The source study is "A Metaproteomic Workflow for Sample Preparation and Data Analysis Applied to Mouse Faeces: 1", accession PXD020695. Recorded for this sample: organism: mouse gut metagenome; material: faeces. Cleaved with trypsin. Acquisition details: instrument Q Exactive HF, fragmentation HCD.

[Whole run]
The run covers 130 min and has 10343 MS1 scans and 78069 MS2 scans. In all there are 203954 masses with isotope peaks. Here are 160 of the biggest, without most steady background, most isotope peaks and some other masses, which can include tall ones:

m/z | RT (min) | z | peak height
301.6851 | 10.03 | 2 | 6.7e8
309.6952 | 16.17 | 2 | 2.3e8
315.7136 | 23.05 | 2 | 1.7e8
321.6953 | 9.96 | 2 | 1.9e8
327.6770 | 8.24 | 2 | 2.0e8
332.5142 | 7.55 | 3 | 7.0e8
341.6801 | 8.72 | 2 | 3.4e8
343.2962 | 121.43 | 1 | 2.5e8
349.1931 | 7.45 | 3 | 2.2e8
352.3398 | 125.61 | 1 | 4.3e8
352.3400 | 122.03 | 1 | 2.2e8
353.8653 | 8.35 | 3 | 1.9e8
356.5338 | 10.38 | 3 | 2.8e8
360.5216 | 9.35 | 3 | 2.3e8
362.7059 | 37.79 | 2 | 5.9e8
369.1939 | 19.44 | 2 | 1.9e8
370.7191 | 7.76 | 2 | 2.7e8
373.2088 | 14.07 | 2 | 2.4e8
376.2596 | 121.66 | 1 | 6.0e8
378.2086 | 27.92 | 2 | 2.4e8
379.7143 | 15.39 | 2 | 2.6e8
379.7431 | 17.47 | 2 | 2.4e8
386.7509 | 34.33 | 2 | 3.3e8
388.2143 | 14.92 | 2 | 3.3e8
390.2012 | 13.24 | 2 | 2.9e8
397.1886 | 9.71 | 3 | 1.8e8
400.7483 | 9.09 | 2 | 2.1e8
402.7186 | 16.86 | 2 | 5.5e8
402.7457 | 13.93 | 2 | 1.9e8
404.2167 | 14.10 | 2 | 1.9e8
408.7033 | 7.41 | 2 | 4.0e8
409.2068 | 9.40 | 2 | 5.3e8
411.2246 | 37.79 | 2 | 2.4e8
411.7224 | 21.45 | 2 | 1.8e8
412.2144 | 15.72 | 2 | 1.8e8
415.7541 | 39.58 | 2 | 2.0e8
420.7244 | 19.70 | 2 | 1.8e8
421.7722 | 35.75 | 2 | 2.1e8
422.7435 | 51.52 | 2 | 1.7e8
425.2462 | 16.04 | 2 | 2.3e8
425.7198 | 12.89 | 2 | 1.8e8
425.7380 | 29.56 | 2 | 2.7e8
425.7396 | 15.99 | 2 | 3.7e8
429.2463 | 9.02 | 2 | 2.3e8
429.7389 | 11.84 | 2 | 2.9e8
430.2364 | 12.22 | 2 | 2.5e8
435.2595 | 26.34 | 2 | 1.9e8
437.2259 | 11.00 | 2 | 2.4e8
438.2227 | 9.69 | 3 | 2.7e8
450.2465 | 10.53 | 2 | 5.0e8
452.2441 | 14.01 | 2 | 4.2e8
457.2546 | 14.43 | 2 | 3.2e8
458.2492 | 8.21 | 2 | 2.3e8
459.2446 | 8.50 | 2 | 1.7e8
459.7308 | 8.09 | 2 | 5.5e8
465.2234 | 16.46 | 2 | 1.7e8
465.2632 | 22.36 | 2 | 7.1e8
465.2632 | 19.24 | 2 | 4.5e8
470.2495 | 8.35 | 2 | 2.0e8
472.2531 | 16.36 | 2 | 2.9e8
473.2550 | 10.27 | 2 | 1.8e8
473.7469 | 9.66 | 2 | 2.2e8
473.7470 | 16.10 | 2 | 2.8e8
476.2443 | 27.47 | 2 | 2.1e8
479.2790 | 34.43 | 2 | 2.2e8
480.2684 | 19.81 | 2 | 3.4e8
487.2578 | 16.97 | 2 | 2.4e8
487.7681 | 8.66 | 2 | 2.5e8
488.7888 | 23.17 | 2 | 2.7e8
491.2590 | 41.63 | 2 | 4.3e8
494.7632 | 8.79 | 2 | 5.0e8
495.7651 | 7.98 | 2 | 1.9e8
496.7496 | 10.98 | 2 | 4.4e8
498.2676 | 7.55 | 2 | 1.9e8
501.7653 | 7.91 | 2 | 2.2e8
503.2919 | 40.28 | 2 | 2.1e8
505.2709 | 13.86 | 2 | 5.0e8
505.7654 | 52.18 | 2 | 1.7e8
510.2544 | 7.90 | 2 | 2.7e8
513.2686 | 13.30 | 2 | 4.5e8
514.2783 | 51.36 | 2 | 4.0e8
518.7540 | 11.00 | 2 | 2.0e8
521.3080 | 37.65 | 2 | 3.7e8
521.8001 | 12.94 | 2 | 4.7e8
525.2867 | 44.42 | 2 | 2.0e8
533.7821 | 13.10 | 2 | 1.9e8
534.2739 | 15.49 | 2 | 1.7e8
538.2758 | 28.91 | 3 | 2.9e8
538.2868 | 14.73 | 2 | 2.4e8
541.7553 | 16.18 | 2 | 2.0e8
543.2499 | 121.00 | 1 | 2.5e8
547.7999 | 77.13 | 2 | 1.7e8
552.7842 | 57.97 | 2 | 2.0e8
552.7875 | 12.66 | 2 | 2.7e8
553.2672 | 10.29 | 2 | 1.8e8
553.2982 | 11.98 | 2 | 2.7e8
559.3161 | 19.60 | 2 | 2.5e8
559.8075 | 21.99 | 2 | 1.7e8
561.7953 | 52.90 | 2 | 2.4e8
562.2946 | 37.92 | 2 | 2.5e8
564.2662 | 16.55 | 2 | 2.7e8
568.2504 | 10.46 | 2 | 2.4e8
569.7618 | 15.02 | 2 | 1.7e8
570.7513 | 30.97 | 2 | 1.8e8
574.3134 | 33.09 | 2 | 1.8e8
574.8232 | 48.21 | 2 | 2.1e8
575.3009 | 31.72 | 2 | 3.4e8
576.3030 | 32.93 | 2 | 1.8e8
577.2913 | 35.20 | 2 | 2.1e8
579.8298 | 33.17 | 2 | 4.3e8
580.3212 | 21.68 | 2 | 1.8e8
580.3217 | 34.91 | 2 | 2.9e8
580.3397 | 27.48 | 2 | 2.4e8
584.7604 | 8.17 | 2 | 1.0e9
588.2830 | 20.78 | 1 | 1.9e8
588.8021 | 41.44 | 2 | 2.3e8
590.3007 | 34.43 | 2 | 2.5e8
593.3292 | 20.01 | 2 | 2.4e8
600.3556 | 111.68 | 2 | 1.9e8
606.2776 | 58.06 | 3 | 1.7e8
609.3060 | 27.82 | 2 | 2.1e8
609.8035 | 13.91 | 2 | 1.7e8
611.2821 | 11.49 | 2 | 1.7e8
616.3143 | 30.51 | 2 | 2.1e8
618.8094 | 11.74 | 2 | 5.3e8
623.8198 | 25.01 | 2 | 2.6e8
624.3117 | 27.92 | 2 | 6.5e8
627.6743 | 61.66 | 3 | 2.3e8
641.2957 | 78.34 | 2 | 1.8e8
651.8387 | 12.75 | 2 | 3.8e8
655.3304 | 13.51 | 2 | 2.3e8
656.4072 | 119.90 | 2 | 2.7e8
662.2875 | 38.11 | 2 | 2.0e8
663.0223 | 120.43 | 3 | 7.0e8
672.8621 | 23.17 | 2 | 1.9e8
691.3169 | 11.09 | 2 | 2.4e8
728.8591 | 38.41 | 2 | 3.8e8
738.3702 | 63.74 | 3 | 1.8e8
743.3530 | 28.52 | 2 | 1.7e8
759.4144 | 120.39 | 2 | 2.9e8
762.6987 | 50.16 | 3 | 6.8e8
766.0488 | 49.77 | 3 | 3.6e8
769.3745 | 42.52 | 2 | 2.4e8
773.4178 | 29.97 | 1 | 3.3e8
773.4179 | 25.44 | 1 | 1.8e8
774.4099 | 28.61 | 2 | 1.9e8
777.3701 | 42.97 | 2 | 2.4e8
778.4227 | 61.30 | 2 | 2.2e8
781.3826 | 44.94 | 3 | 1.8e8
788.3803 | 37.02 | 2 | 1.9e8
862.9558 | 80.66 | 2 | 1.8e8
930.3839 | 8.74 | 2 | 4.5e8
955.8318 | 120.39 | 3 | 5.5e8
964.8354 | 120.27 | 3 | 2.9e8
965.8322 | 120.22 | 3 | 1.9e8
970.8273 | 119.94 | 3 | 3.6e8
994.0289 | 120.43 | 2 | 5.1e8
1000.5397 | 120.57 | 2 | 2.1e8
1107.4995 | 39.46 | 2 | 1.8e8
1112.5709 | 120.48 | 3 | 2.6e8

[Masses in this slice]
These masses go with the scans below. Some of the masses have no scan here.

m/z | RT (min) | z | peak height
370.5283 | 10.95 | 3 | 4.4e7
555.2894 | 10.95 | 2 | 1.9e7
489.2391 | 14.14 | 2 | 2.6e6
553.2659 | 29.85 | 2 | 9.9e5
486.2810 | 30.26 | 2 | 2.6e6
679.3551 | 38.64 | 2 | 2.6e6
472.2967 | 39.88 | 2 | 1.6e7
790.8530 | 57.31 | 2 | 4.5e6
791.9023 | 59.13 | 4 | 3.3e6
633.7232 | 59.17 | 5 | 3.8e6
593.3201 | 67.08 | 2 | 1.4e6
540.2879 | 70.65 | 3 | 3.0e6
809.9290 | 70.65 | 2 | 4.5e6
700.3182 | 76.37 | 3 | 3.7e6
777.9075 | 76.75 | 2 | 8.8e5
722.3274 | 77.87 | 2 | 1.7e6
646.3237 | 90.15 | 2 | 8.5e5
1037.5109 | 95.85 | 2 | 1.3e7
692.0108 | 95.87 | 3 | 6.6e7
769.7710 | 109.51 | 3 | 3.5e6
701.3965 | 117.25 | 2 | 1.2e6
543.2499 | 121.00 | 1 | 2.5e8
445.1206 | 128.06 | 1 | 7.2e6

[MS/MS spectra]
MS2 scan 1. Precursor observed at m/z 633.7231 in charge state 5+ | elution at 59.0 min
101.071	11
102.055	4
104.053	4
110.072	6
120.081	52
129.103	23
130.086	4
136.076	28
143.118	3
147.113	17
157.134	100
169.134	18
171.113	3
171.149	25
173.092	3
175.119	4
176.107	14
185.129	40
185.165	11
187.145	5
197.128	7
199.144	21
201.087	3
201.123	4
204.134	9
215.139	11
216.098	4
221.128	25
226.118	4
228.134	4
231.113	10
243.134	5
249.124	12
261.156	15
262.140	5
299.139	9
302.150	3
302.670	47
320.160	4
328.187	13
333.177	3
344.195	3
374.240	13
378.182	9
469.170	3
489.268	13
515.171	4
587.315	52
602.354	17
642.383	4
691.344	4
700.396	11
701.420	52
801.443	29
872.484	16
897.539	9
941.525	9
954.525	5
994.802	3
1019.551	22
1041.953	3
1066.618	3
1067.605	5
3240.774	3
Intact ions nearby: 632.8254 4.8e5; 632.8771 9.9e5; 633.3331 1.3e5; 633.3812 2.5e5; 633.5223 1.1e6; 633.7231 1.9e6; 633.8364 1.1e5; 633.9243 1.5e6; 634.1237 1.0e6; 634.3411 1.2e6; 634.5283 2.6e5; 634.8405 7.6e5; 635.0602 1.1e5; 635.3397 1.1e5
Assignments:
* 147.113 = y1
* 261.156 = y2
* 374.240 = y3
* 489.268 = y4
* 602.354 = y5
* 701.420 = y6
* 897.539 = y8
* 185.129 = b2
* 129.103 = y1-H2O
* 130.086 = y1-NH3
* 157.134 = a2
* 328.187 = internal VID
* 101.071 = immonium Q
* 102.055 = immonium E
* 104.053 = immonium M
* 110.072 = immonium H
* 136.076 = immonium Y
Matches:
1. AIIENMHVYNGPNHPHEAQNPVVIDINK isolated at M+1 - 50%
2. AIIENMHVYN[+0.9840]GPNHPHEAQNPVVIDINK - 25%
The extra dalton could be deamidation or an isotope peak.

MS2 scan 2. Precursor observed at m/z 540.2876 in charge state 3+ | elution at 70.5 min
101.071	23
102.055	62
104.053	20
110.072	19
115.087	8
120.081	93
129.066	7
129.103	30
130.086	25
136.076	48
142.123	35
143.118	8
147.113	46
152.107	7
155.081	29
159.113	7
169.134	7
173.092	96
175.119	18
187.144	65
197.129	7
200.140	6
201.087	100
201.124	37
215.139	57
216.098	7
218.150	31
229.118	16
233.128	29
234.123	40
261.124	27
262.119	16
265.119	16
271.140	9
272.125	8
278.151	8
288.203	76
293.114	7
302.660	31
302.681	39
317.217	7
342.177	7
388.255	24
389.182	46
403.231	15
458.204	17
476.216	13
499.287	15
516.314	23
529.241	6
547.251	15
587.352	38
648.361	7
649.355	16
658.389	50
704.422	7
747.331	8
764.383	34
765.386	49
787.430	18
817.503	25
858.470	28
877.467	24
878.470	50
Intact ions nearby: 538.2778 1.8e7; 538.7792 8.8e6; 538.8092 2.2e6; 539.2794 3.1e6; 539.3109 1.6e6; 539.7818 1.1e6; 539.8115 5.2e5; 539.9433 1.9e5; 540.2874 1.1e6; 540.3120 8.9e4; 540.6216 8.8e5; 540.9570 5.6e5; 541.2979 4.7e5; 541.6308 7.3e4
Assignments:
* 147.113 = y1
* 218.150 = y2
* 317.217 = y3
* 159.113 = y3++
* 388.255 = y4
* 516.314 = y5
* 587.352 = y6
* 658.389 = y7
* 787.430 = y8
* 858.470 = y9
* 215.139 = b2
* 129.103 = y1-H2O
* 130.086 = y1-NH3
* 200.140 = y2-H2O
* 201.124 = y2-NH3
* 499.287 = y5-NH3
* 197.129 = b2-H2O
* 187.144 = a2
* 271.140 = internal AAQ
* 272.125 = internal AAE
* 342.177 = internal AAQA
* 389.182 = internal PYQ
* 476.216 = internal PYQS
* 547.251 = internal PYQSA
* 101.071 = immonium Q
* 102.055 = immonium E
* 136.076 = immonium Y
Matches:
1. LTPYQSAAEAAQAVAK - 99%

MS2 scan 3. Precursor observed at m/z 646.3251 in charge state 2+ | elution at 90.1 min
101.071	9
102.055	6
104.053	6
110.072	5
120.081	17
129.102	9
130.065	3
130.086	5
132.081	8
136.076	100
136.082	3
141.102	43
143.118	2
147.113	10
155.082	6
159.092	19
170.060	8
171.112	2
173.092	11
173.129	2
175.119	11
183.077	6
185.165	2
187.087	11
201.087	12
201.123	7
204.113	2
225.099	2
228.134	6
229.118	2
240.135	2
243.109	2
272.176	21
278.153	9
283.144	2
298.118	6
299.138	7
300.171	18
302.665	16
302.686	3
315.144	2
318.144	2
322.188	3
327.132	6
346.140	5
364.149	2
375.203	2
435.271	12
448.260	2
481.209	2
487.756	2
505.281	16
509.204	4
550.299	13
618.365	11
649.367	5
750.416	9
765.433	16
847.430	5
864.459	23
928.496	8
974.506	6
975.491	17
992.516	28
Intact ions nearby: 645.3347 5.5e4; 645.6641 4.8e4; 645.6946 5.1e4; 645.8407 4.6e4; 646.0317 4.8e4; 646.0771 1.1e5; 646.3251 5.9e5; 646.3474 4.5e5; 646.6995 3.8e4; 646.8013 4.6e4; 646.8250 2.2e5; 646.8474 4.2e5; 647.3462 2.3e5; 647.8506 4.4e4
Assignments:
* 147.113 = y1
* 278.153 = y2
* 448.260 = y4
* 505.281 = y5
* 618.365 = y6
* 765.433 = y7
* 928.496 = y8
* 201.087 = b2
* 364.149 = b3
* 129.102 = y1-H2O
* 130.086 = y1-NH3
* 183.077 = b2-H2O
* 346.140 = b3-H2O
* 509.204 = b4-H2O
* 102.055 = a1
* 173.092 = a2
* 228.134 = internal IGG
* 375.203 = internal FIGG
* 104.053 = immonium M
* 120.081 = immonium F
* 136.076 = immonium Y
Matches:
1. EAYYFIGGIMK - 99%

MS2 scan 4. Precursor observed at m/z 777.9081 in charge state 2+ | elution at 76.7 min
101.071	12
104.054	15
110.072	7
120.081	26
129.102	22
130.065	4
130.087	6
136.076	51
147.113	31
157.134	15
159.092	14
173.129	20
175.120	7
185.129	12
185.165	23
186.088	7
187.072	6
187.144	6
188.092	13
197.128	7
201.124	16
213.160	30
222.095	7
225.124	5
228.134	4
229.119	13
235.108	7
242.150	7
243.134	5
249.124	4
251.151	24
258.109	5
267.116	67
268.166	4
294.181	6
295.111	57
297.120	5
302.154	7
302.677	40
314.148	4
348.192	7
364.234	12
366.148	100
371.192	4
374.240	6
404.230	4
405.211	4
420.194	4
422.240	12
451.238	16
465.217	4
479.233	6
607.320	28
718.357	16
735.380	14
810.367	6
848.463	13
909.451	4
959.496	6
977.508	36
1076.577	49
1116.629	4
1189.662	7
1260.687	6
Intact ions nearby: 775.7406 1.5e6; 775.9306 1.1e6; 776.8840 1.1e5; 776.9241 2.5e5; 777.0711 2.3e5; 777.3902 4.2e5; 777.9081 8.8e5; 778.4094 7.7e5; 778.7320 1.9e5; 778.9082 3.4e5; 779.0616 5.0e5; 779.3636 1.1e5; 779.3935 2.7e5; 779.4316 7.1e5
Assignments:
* 147.113 = y1
* 294.181 = y2
* 422.240 = y3
* 607.320 = y5
* 735.380 = y6
* 848.463 = y7
* 977.508 = y8
* 1076.577 = y9
* 1189.662 = y10
* 1260.687 = y11
* 295.111 = b2
* 366.148 = b3
* 479.233 = b4
* 129.102 = y1-H2O
* 130.087 = y1-NH3
* 404.230 = y3-H2O
* 405.211 = y3-NH3
* 718.357 = y6-NH3
* 959.496 = y8-H2O
* 267.116 = a2
* 451.238 = a4
* 157.134 = internal AI-CO
* 185.129 = internal AI
* 185.165 = internal IV-CO
* 186.088 = internal QG
* 201.124 = internal VE-CO
* 213.160 = internal IV
* 225.124 = internal EI-H2O
* 229.119 = internal VE
* 235.108 = internal YA
* 242.150 = internal IQ
* 243.134 = internal EI
* 314.148 = internal QGQ
* 348.192 = internal YAI
* 371.192 = internal EIQ
* 101.071 = immonium Q
* 104.054 = immonium M
* 120.081 = immonium F
* 136.076 = immonium Y
Matches:
1. MYAIVEIQGQQFK - 99%

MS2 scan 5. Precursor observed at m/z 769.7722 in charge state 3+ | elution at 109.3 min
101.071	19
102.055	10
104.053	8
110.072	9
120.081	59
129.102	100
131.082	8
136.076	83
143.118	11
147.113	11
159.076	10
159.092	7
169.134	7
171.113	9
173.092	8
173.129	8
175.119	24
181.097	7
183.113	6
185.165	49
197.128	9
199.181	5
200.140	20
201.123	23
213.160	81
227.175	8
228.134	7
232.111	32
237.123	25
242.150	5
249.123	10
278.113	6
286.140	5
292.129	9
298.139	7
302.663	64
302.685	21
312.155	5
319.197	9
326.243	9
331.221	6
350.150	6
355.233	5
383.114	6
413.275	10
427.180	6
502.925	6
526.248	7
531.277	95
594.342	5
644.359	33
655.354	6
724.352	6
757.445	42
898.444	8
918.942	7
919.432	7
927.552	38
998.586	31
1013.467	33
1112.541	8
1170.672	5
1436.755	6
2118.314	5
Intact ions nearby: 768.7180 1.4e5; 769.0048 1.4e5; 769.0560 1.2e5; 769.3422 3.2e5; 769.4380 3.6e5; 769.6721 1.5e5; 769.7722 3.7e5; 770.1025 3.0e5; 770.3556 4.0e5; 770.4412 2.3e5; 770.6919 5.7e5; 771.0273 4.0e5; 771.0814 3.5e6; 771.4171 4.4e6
Assignments:
* 147.113 = y1
* 319.197 = y3
* 531.277 = y5
* 644.359 = y6
* 757.445 = y7
* 927.552 = y9
* 998.586 = y10
* 1170.672 = y12
* 213.160 = b2
* 326.243 = b3
* 413.275 = b4
* 1436.755 = b15
* 129.102 = y1-H2O
* 200.140 = y2-H2O
* 201.123 = y2-NH3
* 185.165 = a2
* 242.150 = internal AGI
* 286.140 = internal SPT
* 298.139 = internal PAE
* 355.233 = internal AGII
* 427.180 = internal PAEE
* 526.248 = internal PAEEV
* 102.055 = immonium E
Matches:
1. VLISPTPAEEVTAAGIIIPDTAK isolated at M+1 - 99%

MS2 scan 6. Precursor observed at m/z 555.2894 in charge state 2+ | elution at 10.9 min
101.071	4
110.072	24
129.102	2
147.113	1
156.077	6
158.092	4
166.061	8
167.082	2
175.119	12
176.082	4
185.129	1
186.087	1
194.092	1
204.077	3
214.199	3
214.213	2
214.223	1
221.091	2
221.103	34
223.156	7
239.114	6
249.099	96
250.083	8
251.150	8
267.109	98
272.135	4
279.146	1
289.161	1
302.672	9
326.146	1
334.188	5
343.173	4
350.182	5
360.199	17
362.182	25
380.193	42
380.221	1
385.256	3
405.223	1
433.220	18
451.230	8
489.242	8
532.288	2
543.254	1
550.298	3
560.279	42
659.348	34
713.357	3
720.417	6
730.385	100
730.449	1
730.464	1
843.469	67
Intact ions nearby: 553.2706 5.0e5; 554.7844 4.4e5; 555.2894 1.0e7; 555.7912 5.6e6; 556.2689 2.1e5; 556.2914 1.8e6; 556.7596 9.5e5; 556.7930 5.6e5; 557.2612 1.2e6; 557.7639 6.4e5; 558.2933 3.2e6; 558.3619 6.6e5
Assignments:
* 175.119 = y1
* 289.161 = y2
* 360.199 = y3
* 489.242 = y4
* 560.279 = y5
* 659.348 = y6
* 730.385 = y7
* 843.469 = y8
* 267.109 = b2
* 380.193 = b3
* 451.230 = b4
* 550.298 = b5
* 158.092 = y1-NH3
* 272.135 = y2-NH3
* 343.173 = y3-NH3
* 543.254 = y5-NH3
* 713.357 = y7-NH3
* 249.099 = b2-H2O
* 362.182 = b3-H2O
* 433.220 = b4-H2O
* 532.288 = b5-H2O
* 239.114 = a2
* 185.129 = internal IA
* 186.087 = internal AN
* 223.156 = internal HI-CO
* 251.150 = internal HI
* 110.072 = immonium H
Matches:
1. EHIAVAEANR - 99%

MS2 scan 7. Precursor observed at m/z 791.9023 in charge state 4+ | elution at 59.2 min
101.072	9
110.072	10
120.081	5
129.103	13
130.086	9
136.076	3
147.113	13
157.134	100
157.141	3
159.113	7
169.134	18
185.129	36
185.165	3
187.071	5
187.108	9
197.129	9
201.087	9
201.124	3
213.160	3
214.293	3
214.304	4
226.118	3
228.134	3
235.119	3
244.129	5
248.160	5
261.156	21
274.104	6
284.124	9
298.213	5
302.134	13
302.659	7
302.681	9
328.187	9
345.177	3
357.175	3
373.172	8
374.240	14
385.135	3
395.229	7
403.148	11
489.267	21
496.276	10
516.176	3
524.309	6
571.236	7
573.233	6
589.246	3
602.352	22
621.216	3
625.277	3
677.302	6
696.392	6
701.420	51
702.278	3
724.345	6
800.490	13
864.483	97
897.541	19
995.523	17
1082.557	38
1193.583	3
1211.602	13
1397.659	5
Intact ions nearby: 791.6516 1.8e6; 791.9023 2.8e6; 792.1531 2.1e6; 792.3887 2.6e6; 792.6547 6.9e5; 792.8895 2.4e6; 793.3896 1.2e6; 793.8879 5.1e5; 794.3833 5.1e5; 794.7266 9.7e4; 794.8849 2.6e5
Assignments:
* 147.113 = y1
* 261.156 = y2
* 374.240 = y3
* 489.267 = y4
* 602.352 = y5
* 701.420 = y6
* 800.490 = y7
* 897.541 = y8
* 185.129 = b2
* 298.213 = b3
* 129.103 = y1-H2O
* 130.086 = y1-NH3
* 244.129 = y2-NH3
* 157.134 = a2
* 169.134 = internal PV-CO
* 185.165 = internal VI-CO
* 197.129 = internal PV
* 201.087 = internal EA
* 213.160 = internal VI
* 228.134 = internal IN
* 235.119 = internal HP
* 328.187 = internal VID
* 357.175 = internal IEN
* 524.309 = internal PVVID
* 677.302 = internal PHEAQN
* 101.072 = immonium Q
* 110.072 = immonium H
* 136.076 = immonium Y
Matches:
1. AIIENMHVYNGPNHPHEAQNPVVIDINK isolated at M+1 - 50%
2. AIIENMHVYN[+0.9840]GPNHPHEAQNPVVIDINK - 30%
The extra dalton could be deamidation or an isotope peak.

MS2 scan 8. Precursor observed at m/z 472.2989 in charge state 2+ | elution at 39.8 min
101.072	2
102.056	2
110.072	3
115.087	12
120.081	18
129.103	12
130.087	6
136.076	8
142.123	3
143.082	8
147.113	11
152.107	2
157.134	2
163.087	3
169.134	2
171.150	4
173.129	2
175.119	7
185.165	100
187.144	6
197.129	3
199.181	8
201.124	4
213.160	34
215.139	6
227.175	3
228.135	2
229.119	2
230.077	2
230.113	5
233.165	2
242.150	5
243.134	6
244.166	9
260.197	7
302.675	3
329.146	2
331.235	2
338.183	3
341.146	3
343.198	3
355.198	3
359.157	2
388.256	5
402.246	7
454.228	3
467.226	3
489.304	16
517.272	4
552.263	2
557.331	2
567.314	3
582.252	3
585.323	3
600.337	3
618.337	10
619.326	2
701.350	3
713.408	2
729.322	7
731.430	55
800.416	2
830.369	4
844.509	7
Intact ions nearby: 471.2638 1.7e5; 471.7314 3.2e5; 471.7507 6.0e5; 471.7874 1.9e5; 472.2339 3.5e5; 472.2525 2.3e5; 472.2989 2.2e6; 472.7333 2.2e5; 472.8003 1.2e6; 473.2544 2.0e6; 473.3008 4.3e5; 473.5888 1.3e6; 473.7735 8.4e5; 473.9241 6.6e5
Assignments:
* 147.113 = y1
* 260.197 = y2
* 331.235 = y3
* 388.256 = y4
* 489.304 = y5
* 731.430 = y7
* 844.509 = y8
* 213.160 = b2
* 129.103 = y1-H2O
* 130.087 = y1-NH3
* 600.337 = y6-H2O
* 185.165 = a2
* 199.181 = internal IL-CO
* 215.139 = internal LE-CO
* 227.175 = internal IL
* 230.113 = internal TGA
* 242.150 = internal GAL
* 243.134 = internal LE
* 343.198 = internal TGAL
* 359.157 = internal ETGA
* 102.056 = immonium E
Matches:
1. VILETGALK - 90%

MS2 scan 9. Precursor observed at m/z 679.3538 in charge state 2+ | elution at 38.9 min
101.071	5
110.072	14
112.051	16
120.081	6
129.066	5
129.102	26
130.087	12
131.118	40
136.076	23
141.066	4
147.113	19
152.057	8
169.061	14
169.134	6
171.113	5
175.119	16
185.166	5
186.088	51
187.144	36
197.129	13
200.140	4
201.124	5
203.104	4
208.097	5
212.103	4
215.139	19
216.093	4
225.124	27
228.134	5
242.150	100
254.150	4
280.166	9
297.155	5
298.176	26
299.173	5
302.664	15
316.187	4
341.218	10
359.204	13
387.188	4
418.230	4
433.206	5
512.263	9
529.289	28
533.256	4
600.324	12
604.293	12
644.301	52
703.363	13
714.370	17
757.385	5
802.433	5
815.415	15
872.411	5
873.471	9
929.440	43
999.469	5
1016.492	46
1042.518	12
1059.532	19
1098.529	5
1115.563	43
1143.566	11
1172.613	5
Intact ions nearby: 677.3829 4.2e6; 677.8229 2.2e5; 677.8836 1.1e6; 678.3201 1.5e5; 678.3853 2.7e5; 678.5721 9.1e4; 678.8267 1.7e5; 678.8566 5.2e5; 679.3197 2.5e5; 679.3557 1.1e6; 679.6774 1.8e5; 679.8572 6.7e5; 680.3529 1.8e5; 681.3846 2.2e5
Assignments: -
Matches: unidentified

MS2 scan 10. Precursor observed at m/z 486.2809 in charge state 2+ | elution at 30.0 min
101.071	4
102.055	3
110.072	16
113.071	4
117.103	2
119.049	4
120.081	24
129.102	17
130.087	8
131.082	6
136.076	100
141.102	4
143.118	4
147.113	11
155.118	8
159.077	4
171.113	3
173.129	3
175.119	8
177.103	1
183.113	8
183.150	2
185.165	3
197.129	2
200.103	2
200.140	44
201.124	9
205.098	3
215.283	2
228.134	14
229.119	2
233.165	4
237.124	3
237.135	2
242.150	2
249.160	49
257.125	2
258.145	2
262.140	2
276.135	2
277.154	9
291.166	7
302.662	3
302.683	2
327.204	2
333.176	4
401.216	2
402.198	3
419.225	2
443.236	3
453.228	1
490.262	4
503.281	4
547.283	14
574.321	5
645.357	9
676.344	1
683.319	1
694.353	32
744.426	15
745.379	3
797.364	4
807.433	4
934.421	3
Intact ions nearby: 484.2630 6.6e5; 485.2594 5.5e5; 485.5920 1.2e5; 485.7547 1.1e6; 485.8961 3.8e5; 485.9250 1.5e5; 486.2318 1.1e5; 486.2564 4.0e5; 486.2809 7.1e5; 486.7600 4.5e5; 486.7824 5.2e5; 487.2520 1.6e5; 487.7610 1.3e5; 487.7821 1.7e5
Assignments:
* 147.113 = y1
* 262.140 = y2
* 333.176 = y3
* 503.281 = y5
* 574.321 = y6
* 645.357 = y7
* 744.426 = y8
* 228.134 = b2
* 327.204 = b3
* 129.102 = y1-H2O
* 130.087 = y1-NH3
* 807.433 = b9-H2O
* 200.140 = a2
* 200.103 = internal AAG
* 242.150 = internal VAA
Matches:
1. NLVAAGIADK - 99%

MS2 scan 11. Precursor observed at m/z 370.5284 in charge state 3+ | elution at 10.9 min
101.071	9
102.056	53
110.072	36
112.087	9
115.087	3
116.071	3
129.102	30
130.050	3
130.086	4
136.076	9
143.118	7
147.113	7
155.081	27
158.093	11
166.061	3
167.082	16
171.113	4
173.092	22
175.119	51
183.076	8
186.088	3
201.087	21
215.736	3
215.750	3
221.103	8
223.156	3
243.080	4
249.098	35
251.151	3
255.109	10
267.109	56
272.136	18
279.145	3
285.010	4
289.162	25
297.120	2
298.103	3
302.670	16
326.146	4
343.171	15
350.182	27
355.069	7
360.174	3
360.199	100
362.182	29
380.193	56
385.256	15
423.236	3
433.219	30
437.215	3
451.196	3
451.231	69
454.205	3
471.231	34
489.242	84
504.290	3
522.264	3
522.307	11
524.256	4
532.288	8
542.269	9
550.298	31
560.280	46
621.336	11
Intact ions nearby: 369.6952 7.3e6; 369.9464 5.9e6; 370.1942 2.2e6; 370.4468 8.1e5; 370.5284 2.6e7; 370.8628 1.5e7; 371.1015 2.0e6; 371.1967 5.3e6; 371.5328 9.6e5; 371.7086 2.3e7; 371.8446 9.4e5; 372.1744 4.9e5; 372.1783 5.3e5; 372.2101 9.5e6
The same neutral mass as scan 6, at another charge and at about the same time. Shared peaks include scan 6's b3, b4, b5, y1, y2, y3, y4 and y5.
Assignments:
* 175.119 = y1
* 289.162 = y2
* 360.199 = y3
* 489.242 = y4
* 560.280 = y5
* 267.109 = b2
* 380.193 = b3
* 451.231 = b4
* 550.298 = b5
* 621.336 = b6
* 158.093 = y1-NH3
* 272.136 = y2-NH3
* 343.171 = y3-NH3
* 471.231 = y4-H2O
* 542.269 = y5-H2O
* 249.098 = b2-H2O
* 362.182 = b3-H2O
* 433.219 = b4-H2O
* 532.288 = b5-H2O
* 102.056 = a1
* 423.236 = a4
* 522.307 = a5
* 143.118 = internal AV-CO
* 171.113 = internal AV
* 173.092 = internal AE-CO
* 183.076 = internal AE-H2O
* 186.088 = internal AN
* 201.087 = internal AE
* 223.156 = internal HI-CO
* 251.151 = internal HI
* 110.072 = immonium H
* 112.087 = immonium R-NH3
Matches:
1. EHIAVAEANR - 99%

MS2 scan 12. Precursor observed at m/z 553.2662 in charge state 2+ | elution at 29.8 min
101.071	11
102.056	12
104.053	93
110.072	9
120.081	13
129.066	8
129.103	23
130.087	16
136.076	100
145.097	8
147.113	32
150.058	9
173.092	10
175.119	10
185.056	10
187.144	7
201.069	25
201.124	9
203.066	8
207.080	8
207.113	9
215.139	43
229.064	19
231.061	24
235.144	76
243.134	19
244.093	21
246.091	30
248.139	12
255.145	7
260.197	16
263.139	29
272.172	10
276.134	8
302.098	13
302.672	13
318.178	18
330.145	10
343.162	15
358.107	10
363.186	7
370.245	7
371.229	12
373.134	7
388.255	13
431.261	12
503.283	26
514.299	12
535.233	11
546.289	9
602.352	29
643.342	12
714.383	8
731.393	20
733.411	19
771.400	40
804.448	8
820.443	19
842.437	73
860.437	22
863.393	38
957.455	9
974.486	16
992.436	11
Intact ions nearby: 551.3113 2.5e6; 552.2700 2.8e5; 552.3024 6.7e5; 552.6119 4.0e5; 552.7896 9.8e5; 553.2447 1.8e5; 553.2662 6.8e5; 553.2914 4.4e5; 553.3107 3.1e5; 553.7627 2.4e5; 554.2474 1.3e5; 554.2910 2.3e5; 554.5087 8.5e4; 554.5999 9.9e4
Assignments: -
Matches: unidentified

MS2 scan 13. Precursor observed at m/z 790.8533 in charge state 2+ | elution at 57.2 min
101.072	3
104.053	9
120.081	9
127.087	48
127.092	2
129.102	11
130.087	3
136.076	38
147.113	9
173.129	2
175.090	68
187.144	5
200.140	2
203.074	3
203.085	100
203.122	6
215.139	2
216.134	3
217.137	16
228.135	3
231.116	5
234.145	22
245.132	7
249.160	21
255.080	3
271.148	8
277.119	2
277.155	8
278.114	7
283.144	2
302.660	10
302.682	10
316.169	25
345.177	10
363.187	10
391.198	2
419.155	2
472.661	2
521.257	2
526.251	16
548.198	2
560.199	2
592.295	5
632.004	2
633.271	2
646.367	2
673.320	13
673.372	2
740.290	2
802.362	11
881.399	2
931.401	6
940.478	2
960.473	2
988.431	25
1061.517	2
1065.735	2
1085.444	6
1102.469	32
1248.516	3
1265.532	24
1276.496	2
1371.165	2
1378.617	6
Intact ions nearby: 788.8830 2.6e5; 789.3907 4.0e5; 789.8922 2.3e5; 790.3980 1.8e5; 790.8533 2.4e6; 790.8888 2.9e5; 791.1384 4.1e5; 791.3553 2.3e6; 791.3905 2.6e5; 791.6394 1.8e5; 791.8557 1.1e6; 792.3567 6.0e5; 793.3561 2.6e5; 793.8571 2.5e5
Assignments:
* 147.113 = y1
* 234.145 = y2
* 363.187 = y3
* 526.251 = y4
* 673.320 = y5
* 802.362 = y6
* 931.401 = y7
* 988.431 = y8
* 1102.469 = y9
* 1265.532 = y10
* 633.271 = y10++
* 1378.617 = y11
* 203.085 = b2
* 316.169 = b3
* 129.102 = y1-H2O
* 130.087 = y1-NH3
* 216.134 = y2-H2O
* 345.177 = y3-H2O
* 1085.444 = y9-NH3
* 1248.516 = y10-NH3
* 175.090 = a2
* 217.137 = internal MI-CO
* 245.132 = internal MI
* 249.160 = internal IY-CO
* 277.119 = internal EF
* 277.155 = internal IY
* 278.114 = internal YN
* 391.198 = internal IYN
* 104.053 = immonium M
* 120.081 = immonium F
* 136.076 = immonium Y
Matches:
1. AMIYNGEEFYESK - 99%

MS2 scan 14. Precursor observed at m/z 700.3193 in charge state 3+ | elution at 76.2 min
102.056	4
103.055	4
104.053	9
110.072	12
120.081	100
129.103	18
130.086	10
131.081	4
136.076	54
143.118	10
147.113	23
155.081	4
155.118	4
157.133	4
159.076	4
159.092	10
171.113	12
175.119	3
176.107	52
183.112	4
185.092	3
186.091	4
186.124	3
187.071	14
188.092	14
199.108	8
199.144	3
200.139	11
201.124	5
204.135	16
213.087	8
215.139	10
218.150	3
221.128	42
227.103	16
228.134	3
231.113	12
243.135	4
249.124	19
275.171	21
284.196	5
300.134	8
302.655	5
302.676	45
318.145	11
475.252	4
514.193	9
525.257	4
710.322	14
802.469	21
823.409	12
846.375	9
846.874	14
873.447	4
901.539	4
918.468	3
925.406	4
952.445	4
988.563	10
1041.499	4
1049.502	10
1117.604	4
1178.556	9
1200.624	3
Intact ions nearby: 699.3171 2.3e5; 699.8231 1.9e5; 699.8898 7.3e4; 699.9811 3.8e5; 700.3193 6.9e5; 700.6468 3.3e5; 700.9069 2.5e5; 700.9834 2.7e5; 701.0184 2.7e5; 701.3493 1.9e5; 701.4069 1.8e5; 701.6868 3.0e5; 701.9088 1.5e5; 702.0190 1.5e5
Assignments:
* 147.113 = y1
* 204.135 = y2
* 275.171 = y3
* 475.252 = y5
* 1041.499 = y10
* 1178.556 = y11
* 846.375 = y15++
* 925.406 = y17++
* 249.124 = b2
* 129.103 = y1-H2O
* 130.086 = y1-NH3
* 186.124 = y2-H2O
* 302.655 = y6-H2O++
* 231.113 = b2-H2O
* 318.145 = b3-H2O
* 221.128 = a2
* 514.193 = internal PDWD
* 102.056 = immonium E
* 110.072 = immonium H
* 120.081 = immonium F
* 159.092 = immonium W
* 846.874 = y15++ 13C
Matches:
1. FTSAPDWDHTNFGFAEAGK isolated at M+1 - 90%

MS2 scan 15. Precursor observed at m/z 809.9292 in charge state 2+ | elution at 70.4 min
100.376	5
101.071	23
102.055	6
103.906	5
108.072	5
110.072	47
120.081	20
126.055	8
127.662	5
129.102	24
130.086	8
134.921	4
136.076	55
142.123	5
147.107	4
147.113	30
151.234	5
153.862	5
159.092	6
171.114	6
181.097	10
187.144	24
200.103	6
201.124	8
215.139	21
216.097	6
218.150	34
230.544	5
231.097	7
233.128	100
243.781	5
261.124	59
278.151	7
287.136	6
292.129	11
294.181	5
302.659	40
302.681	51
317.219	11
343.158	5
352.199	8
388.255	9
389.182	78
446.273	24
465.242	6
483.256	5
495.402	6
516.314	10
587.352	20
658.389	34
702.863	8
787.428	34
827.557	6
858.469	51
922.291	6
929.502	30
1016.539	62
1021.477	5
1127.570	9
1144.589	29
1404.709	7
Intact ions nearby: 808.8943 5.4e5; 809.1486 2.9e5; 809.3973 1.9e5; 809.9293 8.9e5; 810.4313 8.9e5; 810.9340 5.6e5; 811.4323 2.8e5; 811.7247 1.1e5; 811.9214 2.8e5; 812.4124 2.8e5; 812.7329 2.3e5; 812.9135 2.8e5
Same neutral mass as scan 2, in a different charge state and at about the same time. Shared peaks include scan 2's y2, y3, y4, y5, y6, y7, y8 and y9.
Assignments:
* 147.113 = y1
* 218.150 = y2
* 317.219 = y3
* 388.255 = y4
* 516.314 = y5
* 587.352 = y6
* 658.389 = y7
* 787.428 = y8
* 858.469 = y9
* 929.502 = y10
* 1016.539 = y11
* 1144.589 = y12
* 1404.709 = y14
* 702.863 = y14++
* 215.139 = b2
* 129.102 = y1-H2O
* 130.086 = y1-NH3
* 201.124 = y2-NH3
* 1127.570 = y12-NH3
* 294.181 = b3-H2O
* 187.144 = a2
* 171.114 = internal AV
* 200.103 = internal AQ
* 216.097 = internal QS
* 233.128 = internal PY-CO
* 261.124 = internal PY
* 287.136 = internal QSA
* 292.129 = internal YQ
* 343.158 = internal AAEA
* 389.182 = internal PYQ
* 101.071 = immonium Q
* 102.055 = immonium E
* 136.076 = immonium Y
Matches:
1. LTPYQSAAEAAQAVAK - 99%

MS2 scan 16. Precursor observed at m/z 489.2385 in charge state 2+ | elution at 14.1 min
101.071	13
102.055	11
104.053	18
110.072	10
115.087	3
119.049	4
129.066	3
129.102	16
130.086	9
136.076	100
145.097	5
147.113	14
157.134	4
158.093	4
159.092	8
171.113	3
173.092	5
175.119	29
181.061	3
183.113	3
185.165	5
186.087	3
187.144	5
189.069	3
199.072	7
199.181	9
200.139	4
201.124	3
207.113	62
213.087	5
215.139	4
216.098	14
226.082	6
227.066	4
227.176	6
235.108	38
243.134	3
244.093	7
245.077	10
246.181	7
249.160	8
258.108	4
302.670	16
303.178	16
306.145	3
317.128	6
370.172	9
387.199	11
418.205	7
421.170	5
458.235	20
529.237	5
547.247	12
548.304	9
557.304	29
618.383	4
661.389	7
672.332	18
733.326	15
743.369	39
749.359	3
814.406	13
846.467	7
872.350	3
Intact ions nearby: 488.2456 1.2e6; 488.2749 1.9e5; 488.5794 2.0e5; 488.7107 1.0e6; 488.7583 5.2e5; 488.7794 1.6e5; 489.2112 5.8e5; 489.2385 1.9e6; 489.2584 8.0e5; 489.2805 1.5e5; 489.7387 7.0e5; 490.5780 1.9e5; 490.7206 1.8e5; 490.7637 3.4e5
Assignments:
* 175.119 = y1
* 387.199 = y3
* 458.235 = y4
* 557.304 = y5
* 672.332 = y6
* 743.369 = y7
* 814.406 = y8
* 235.108 = b2
* 306.145 = b3
* 421.170 = b4
* 158.093 = y1-NH3
* 370.172 = y3-NH3
* 207.113 = a2
* 171.113 = internal VA
* 213.087 = internal PD
* 258.108 = internal AAD
* 136.076 = immonium Y
Matches:
1. YAADVAPDR - 99%

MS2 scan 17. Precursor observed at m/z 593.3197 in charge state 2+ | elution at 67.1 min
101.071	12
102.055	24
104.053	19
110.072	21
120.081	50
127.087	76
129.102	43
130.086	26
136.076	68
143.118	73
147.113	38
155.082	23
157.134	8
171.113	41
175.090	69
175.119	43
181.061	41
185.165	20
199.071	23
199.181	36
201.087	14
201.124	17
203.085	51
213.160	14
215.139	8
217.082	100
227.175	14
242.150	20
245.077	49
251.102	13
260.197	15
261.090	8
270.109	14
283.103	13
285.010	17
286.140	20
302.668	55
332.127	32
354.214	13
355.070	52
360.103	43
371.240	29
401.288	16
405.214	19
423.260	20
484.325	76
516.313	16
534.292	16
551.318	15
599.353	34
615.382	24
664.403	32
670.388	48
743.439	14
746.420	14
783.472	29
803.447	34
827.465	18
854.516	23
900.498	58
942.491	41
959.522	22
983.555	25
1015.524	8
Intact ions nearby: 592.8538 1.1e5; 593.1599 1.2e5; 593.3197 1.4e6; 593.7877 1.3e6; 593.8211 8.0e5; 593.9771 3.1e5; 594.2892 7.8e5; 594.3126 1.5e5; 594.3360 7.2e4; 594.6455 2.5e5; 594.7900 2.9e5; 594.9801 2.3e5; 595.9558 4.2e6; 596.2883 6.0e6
Assignments:
* 175.119 = y1
* 371.240 = y3
* 484.325 = y4
* 599.353 = y5
* 670.388 = y6
* 783.472 = y7
* 854.516 = y8
* 983.555 = y9
* 203.085 = b2
* 332.127 = b3
* 354.214 = y3-NH3
* 175.090 = a2
* 102.055 = immonium E
* 104.053 = immonium M
Matches:
1. AMEALADIPVR - 99%

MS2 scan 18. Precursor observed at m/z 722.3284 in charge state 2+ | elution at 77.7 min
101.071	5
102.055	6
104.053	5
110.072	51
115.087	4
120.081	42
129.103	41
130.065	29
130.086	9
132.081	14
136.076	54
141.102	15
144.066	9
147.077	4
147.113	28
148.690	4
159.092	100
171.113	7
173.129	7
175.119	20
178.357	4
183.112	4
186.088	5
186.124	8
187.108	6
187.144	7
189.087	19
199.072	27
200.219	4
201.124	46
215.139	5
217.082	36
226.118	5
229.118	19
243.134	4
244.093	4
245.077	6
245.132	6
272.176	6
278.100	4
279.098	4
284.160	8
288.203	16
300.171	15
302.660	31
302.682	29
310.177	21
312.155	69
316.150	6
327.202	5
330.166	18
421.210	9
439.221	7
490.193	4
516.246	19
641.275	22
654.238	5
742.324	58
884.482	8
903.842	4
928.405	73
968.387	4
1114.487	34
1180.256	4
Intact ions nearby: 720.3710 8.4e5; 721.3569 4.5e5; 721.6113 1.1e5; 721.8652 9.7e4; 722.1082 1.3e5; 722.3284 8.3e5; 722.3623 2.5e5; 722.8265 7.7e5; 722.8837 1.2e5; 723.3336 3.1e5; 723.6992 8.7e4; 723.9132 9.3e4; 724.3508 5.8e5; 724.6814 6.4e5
Assignments:
* 147.113 = y1
* 310.177 = y2
* 439.221 = y3
* 641.275 = y5
* 742.324 = y6
* 928.405 = y7
* 1114.487 = y8
* 217.082 = b2
* 330.166 = b3
* 516.246 = b4
* 129.103 = y1-H2O
* 130.086 = y1-NH3
* 421.210 = y3-H2O
* 199.072 = b2-H2O
* 312.155 = b3-H2O
* 189.087 = a2
* 187.144 = internal TI-CO
* 215.139 = internal TI
* 245.077 = internal DE
* 272.176 = internal IW-CO
* 300.171 = internal IW
* 490.193 = internal WTSD
* 102.055 = immonium E
* 136.076 = immonium Y
* 159.092 = immonium W
Matches:
1. N[+0.9840]TIWWTSDEYK - 98%

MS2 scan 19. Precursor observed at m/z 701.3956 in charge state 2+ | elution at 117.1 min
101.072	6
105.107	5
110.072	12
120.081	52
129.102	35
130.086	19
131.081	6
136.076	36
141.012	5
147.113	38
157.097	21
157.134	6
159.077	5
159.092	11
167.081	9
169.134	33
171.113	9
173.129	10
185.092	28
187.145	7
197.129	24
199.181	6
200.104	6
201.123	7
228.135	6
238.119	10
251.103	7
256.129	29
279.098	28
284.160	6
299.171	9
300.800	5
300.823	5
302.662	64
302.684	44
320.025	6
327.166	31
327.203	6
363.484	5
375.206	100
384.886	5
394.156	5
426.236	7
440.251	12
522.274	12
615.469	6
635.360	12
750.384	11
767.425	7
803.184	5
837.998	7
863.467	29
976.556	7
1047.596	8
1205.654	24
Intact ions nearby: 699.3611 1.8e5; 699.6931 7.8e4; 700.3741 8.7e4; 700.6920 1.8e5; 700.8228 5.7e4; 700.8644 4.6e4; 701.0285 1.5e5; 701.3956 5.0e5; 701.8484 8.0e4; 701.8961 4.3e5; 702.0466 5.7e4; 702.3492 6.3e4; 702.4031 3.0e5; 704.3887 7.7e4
Assignments:
* 147.113 = y1
* 375.206 = y3
* 522.274 = y4
* 635.360 = y5
* 750.384 = y6
* 863.467 = y7
* 976.556 = y8
* 1047.596 = y9
* 1205.654 = y11
* 197.129 = b2
* 284.160 = b3
* 426.236 = b5
* 767.425 = b8
* 129.102 = y1-H2O
* 130.086 = y1-NH3
* 169.134 = a2
* 131.081 = internal SA-CO
* 157.097 = internal PS-CO
* 159.077 = internal SA
* 167.081 = internal PS-H2O
* 185.092 = internal PS
* 238.119 = internal PSA-H2O
* 256.129 = internal PSA
* 327.166 = internal PSAA
* 440.251 = internal PSAAI
* 120.081 = immonium F
Matches:
1. VPSAAIIDLFPMK - 99%

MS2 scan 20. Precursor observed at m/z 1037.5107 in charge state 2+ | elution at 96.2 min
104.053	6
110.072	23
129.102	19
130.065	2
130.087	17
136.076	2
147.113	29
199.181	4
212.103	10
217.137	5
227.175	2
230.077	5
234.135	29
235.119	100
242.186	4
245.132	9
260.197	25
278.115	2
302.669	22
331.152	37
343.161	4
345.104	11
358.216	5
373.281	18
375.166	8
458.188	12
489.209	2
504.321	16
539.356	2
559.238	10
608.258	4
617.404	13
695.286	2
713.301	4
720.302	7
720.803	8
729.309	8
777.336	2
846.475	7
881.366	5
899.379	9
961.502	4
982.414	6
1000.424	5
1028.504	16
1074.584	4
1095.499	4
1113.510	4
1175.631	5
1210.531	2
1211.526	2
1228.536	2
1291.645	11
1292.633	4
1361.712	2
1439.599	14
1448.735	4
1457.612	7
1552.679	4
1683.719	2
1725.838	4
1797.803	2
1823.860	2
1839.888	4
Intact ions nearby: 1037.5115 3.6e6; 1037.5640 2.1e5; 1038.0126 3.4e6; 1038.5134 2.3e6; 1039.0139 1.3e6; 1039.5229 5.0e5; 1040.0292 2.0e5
Assignments:
* 147.113 = y1
* 260.197 = y2
* 373.281 = y3
* 504.321 = y4
* 617.404 = y5
* 846.475 = y7
* 961.502 = y8
* 1074.584 = y9
* 1175.631 = y10
* 1361.712 = y11
* 1448.735 = y12
* 1725.838 = y14
* 1839.888 = y15
* 235.119 = b2
* 713.301 = b6
* 899.379 = b7
* 1000.424 = b8
* 1113.510 = b9
* 1228.536 = b10
* 1457.612 = b12
* 729.309 = b12++
* 129.102 = y1-H2O
* 130.087 = y1-NH3
* 242.186 = y2-H2O
* 331.152 = b3-H2O
* 608.258 = b5-H2O
* 695.286 = b6-H2O
* 881.366 = b7-H2O
* 982.414 = b8-H2O
* 1095.499 = b9-H2O
* 1210.531 = b10-H2O
* 1439.599 = b12-H2O
* 720.302 = b12-H2O++
* 1552.679 = b13-H2O
* 777.336 = b13-NH3++
* 1683.719 = b14-H2O
* 1797.803 = b15-NH3
* 1028.504 = precursor-H2O++
* 199.181 = internal LI-CO
* 212.103 = internal PN
* 217.137 = internal IM-CO
* 227.175 = internal LI
* 230.077 = internal DN
* 245.132 = internal IM
* 278.115 = internal NY
* 343.161 = internal LDN
* 345.104 = internal DND
* 358.216 = internal IML
* 375.166 = internal PNY
* 458.188 = internal LDND
* 489.209 = internal PNYN
* 104.053 = immonium M
* 110.072 = immonium H
* 136.076 = immonium Y
* 720.803 = b12-H2O++ 13C
* 1211.526 = b10-H2O 13C
Matches:
1. HPNYNSWTLDNDIMLIK - 99%

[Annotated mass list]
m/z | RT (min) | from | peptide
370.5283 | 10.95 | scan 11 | EHIAVAEANR
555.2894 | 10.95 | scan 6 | EHIAVAEANR
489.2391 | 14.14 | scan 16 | YAADVAPDR
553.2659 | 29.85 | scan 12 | unknown
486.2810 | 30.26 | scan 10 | NLVAAGIADK
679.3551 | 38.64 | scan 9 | unknown
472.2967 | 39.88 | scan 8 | VILETGALK
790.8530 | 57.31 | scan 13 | AMIYNGEEFYESK
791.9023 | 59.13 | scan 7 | AIIENMHVYNGPNHPHEAQNPVVIDINK isolated at M+1 (uncertain)
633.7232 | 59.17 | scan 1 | AIIENMHVYNGPNHPHEAQNPVVIDINK isolated at M+1 (uncertain)
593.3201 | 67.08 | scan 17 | AMEALADIPVR
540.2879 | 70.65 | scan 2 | LTPYQSAAEAAQAVAK
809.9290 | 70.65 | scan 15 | LTPYQSAAEAAQAVAK
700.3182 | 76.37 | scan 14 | FTSAPDWDHTNFGFAEAGK isolated at M+1
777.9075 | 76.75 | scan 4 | MYAIVEIQGQQFK
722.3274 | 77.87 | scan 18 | N[+0.9840]TIWWTSDEYK
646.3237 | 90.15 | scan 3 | EAYYFIGGIMK
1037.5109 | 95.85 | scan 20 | HPNYNSWTLDNDIMLIK
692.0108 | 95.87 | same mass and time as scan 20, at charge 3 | HPNYNSWTLDNDIMLIK
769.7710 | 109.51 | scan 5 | VLISPTPAEEVTAAGIIIPDTAK isolated at M+1
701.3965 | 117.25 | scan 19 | VPSAAIIDLFPMK
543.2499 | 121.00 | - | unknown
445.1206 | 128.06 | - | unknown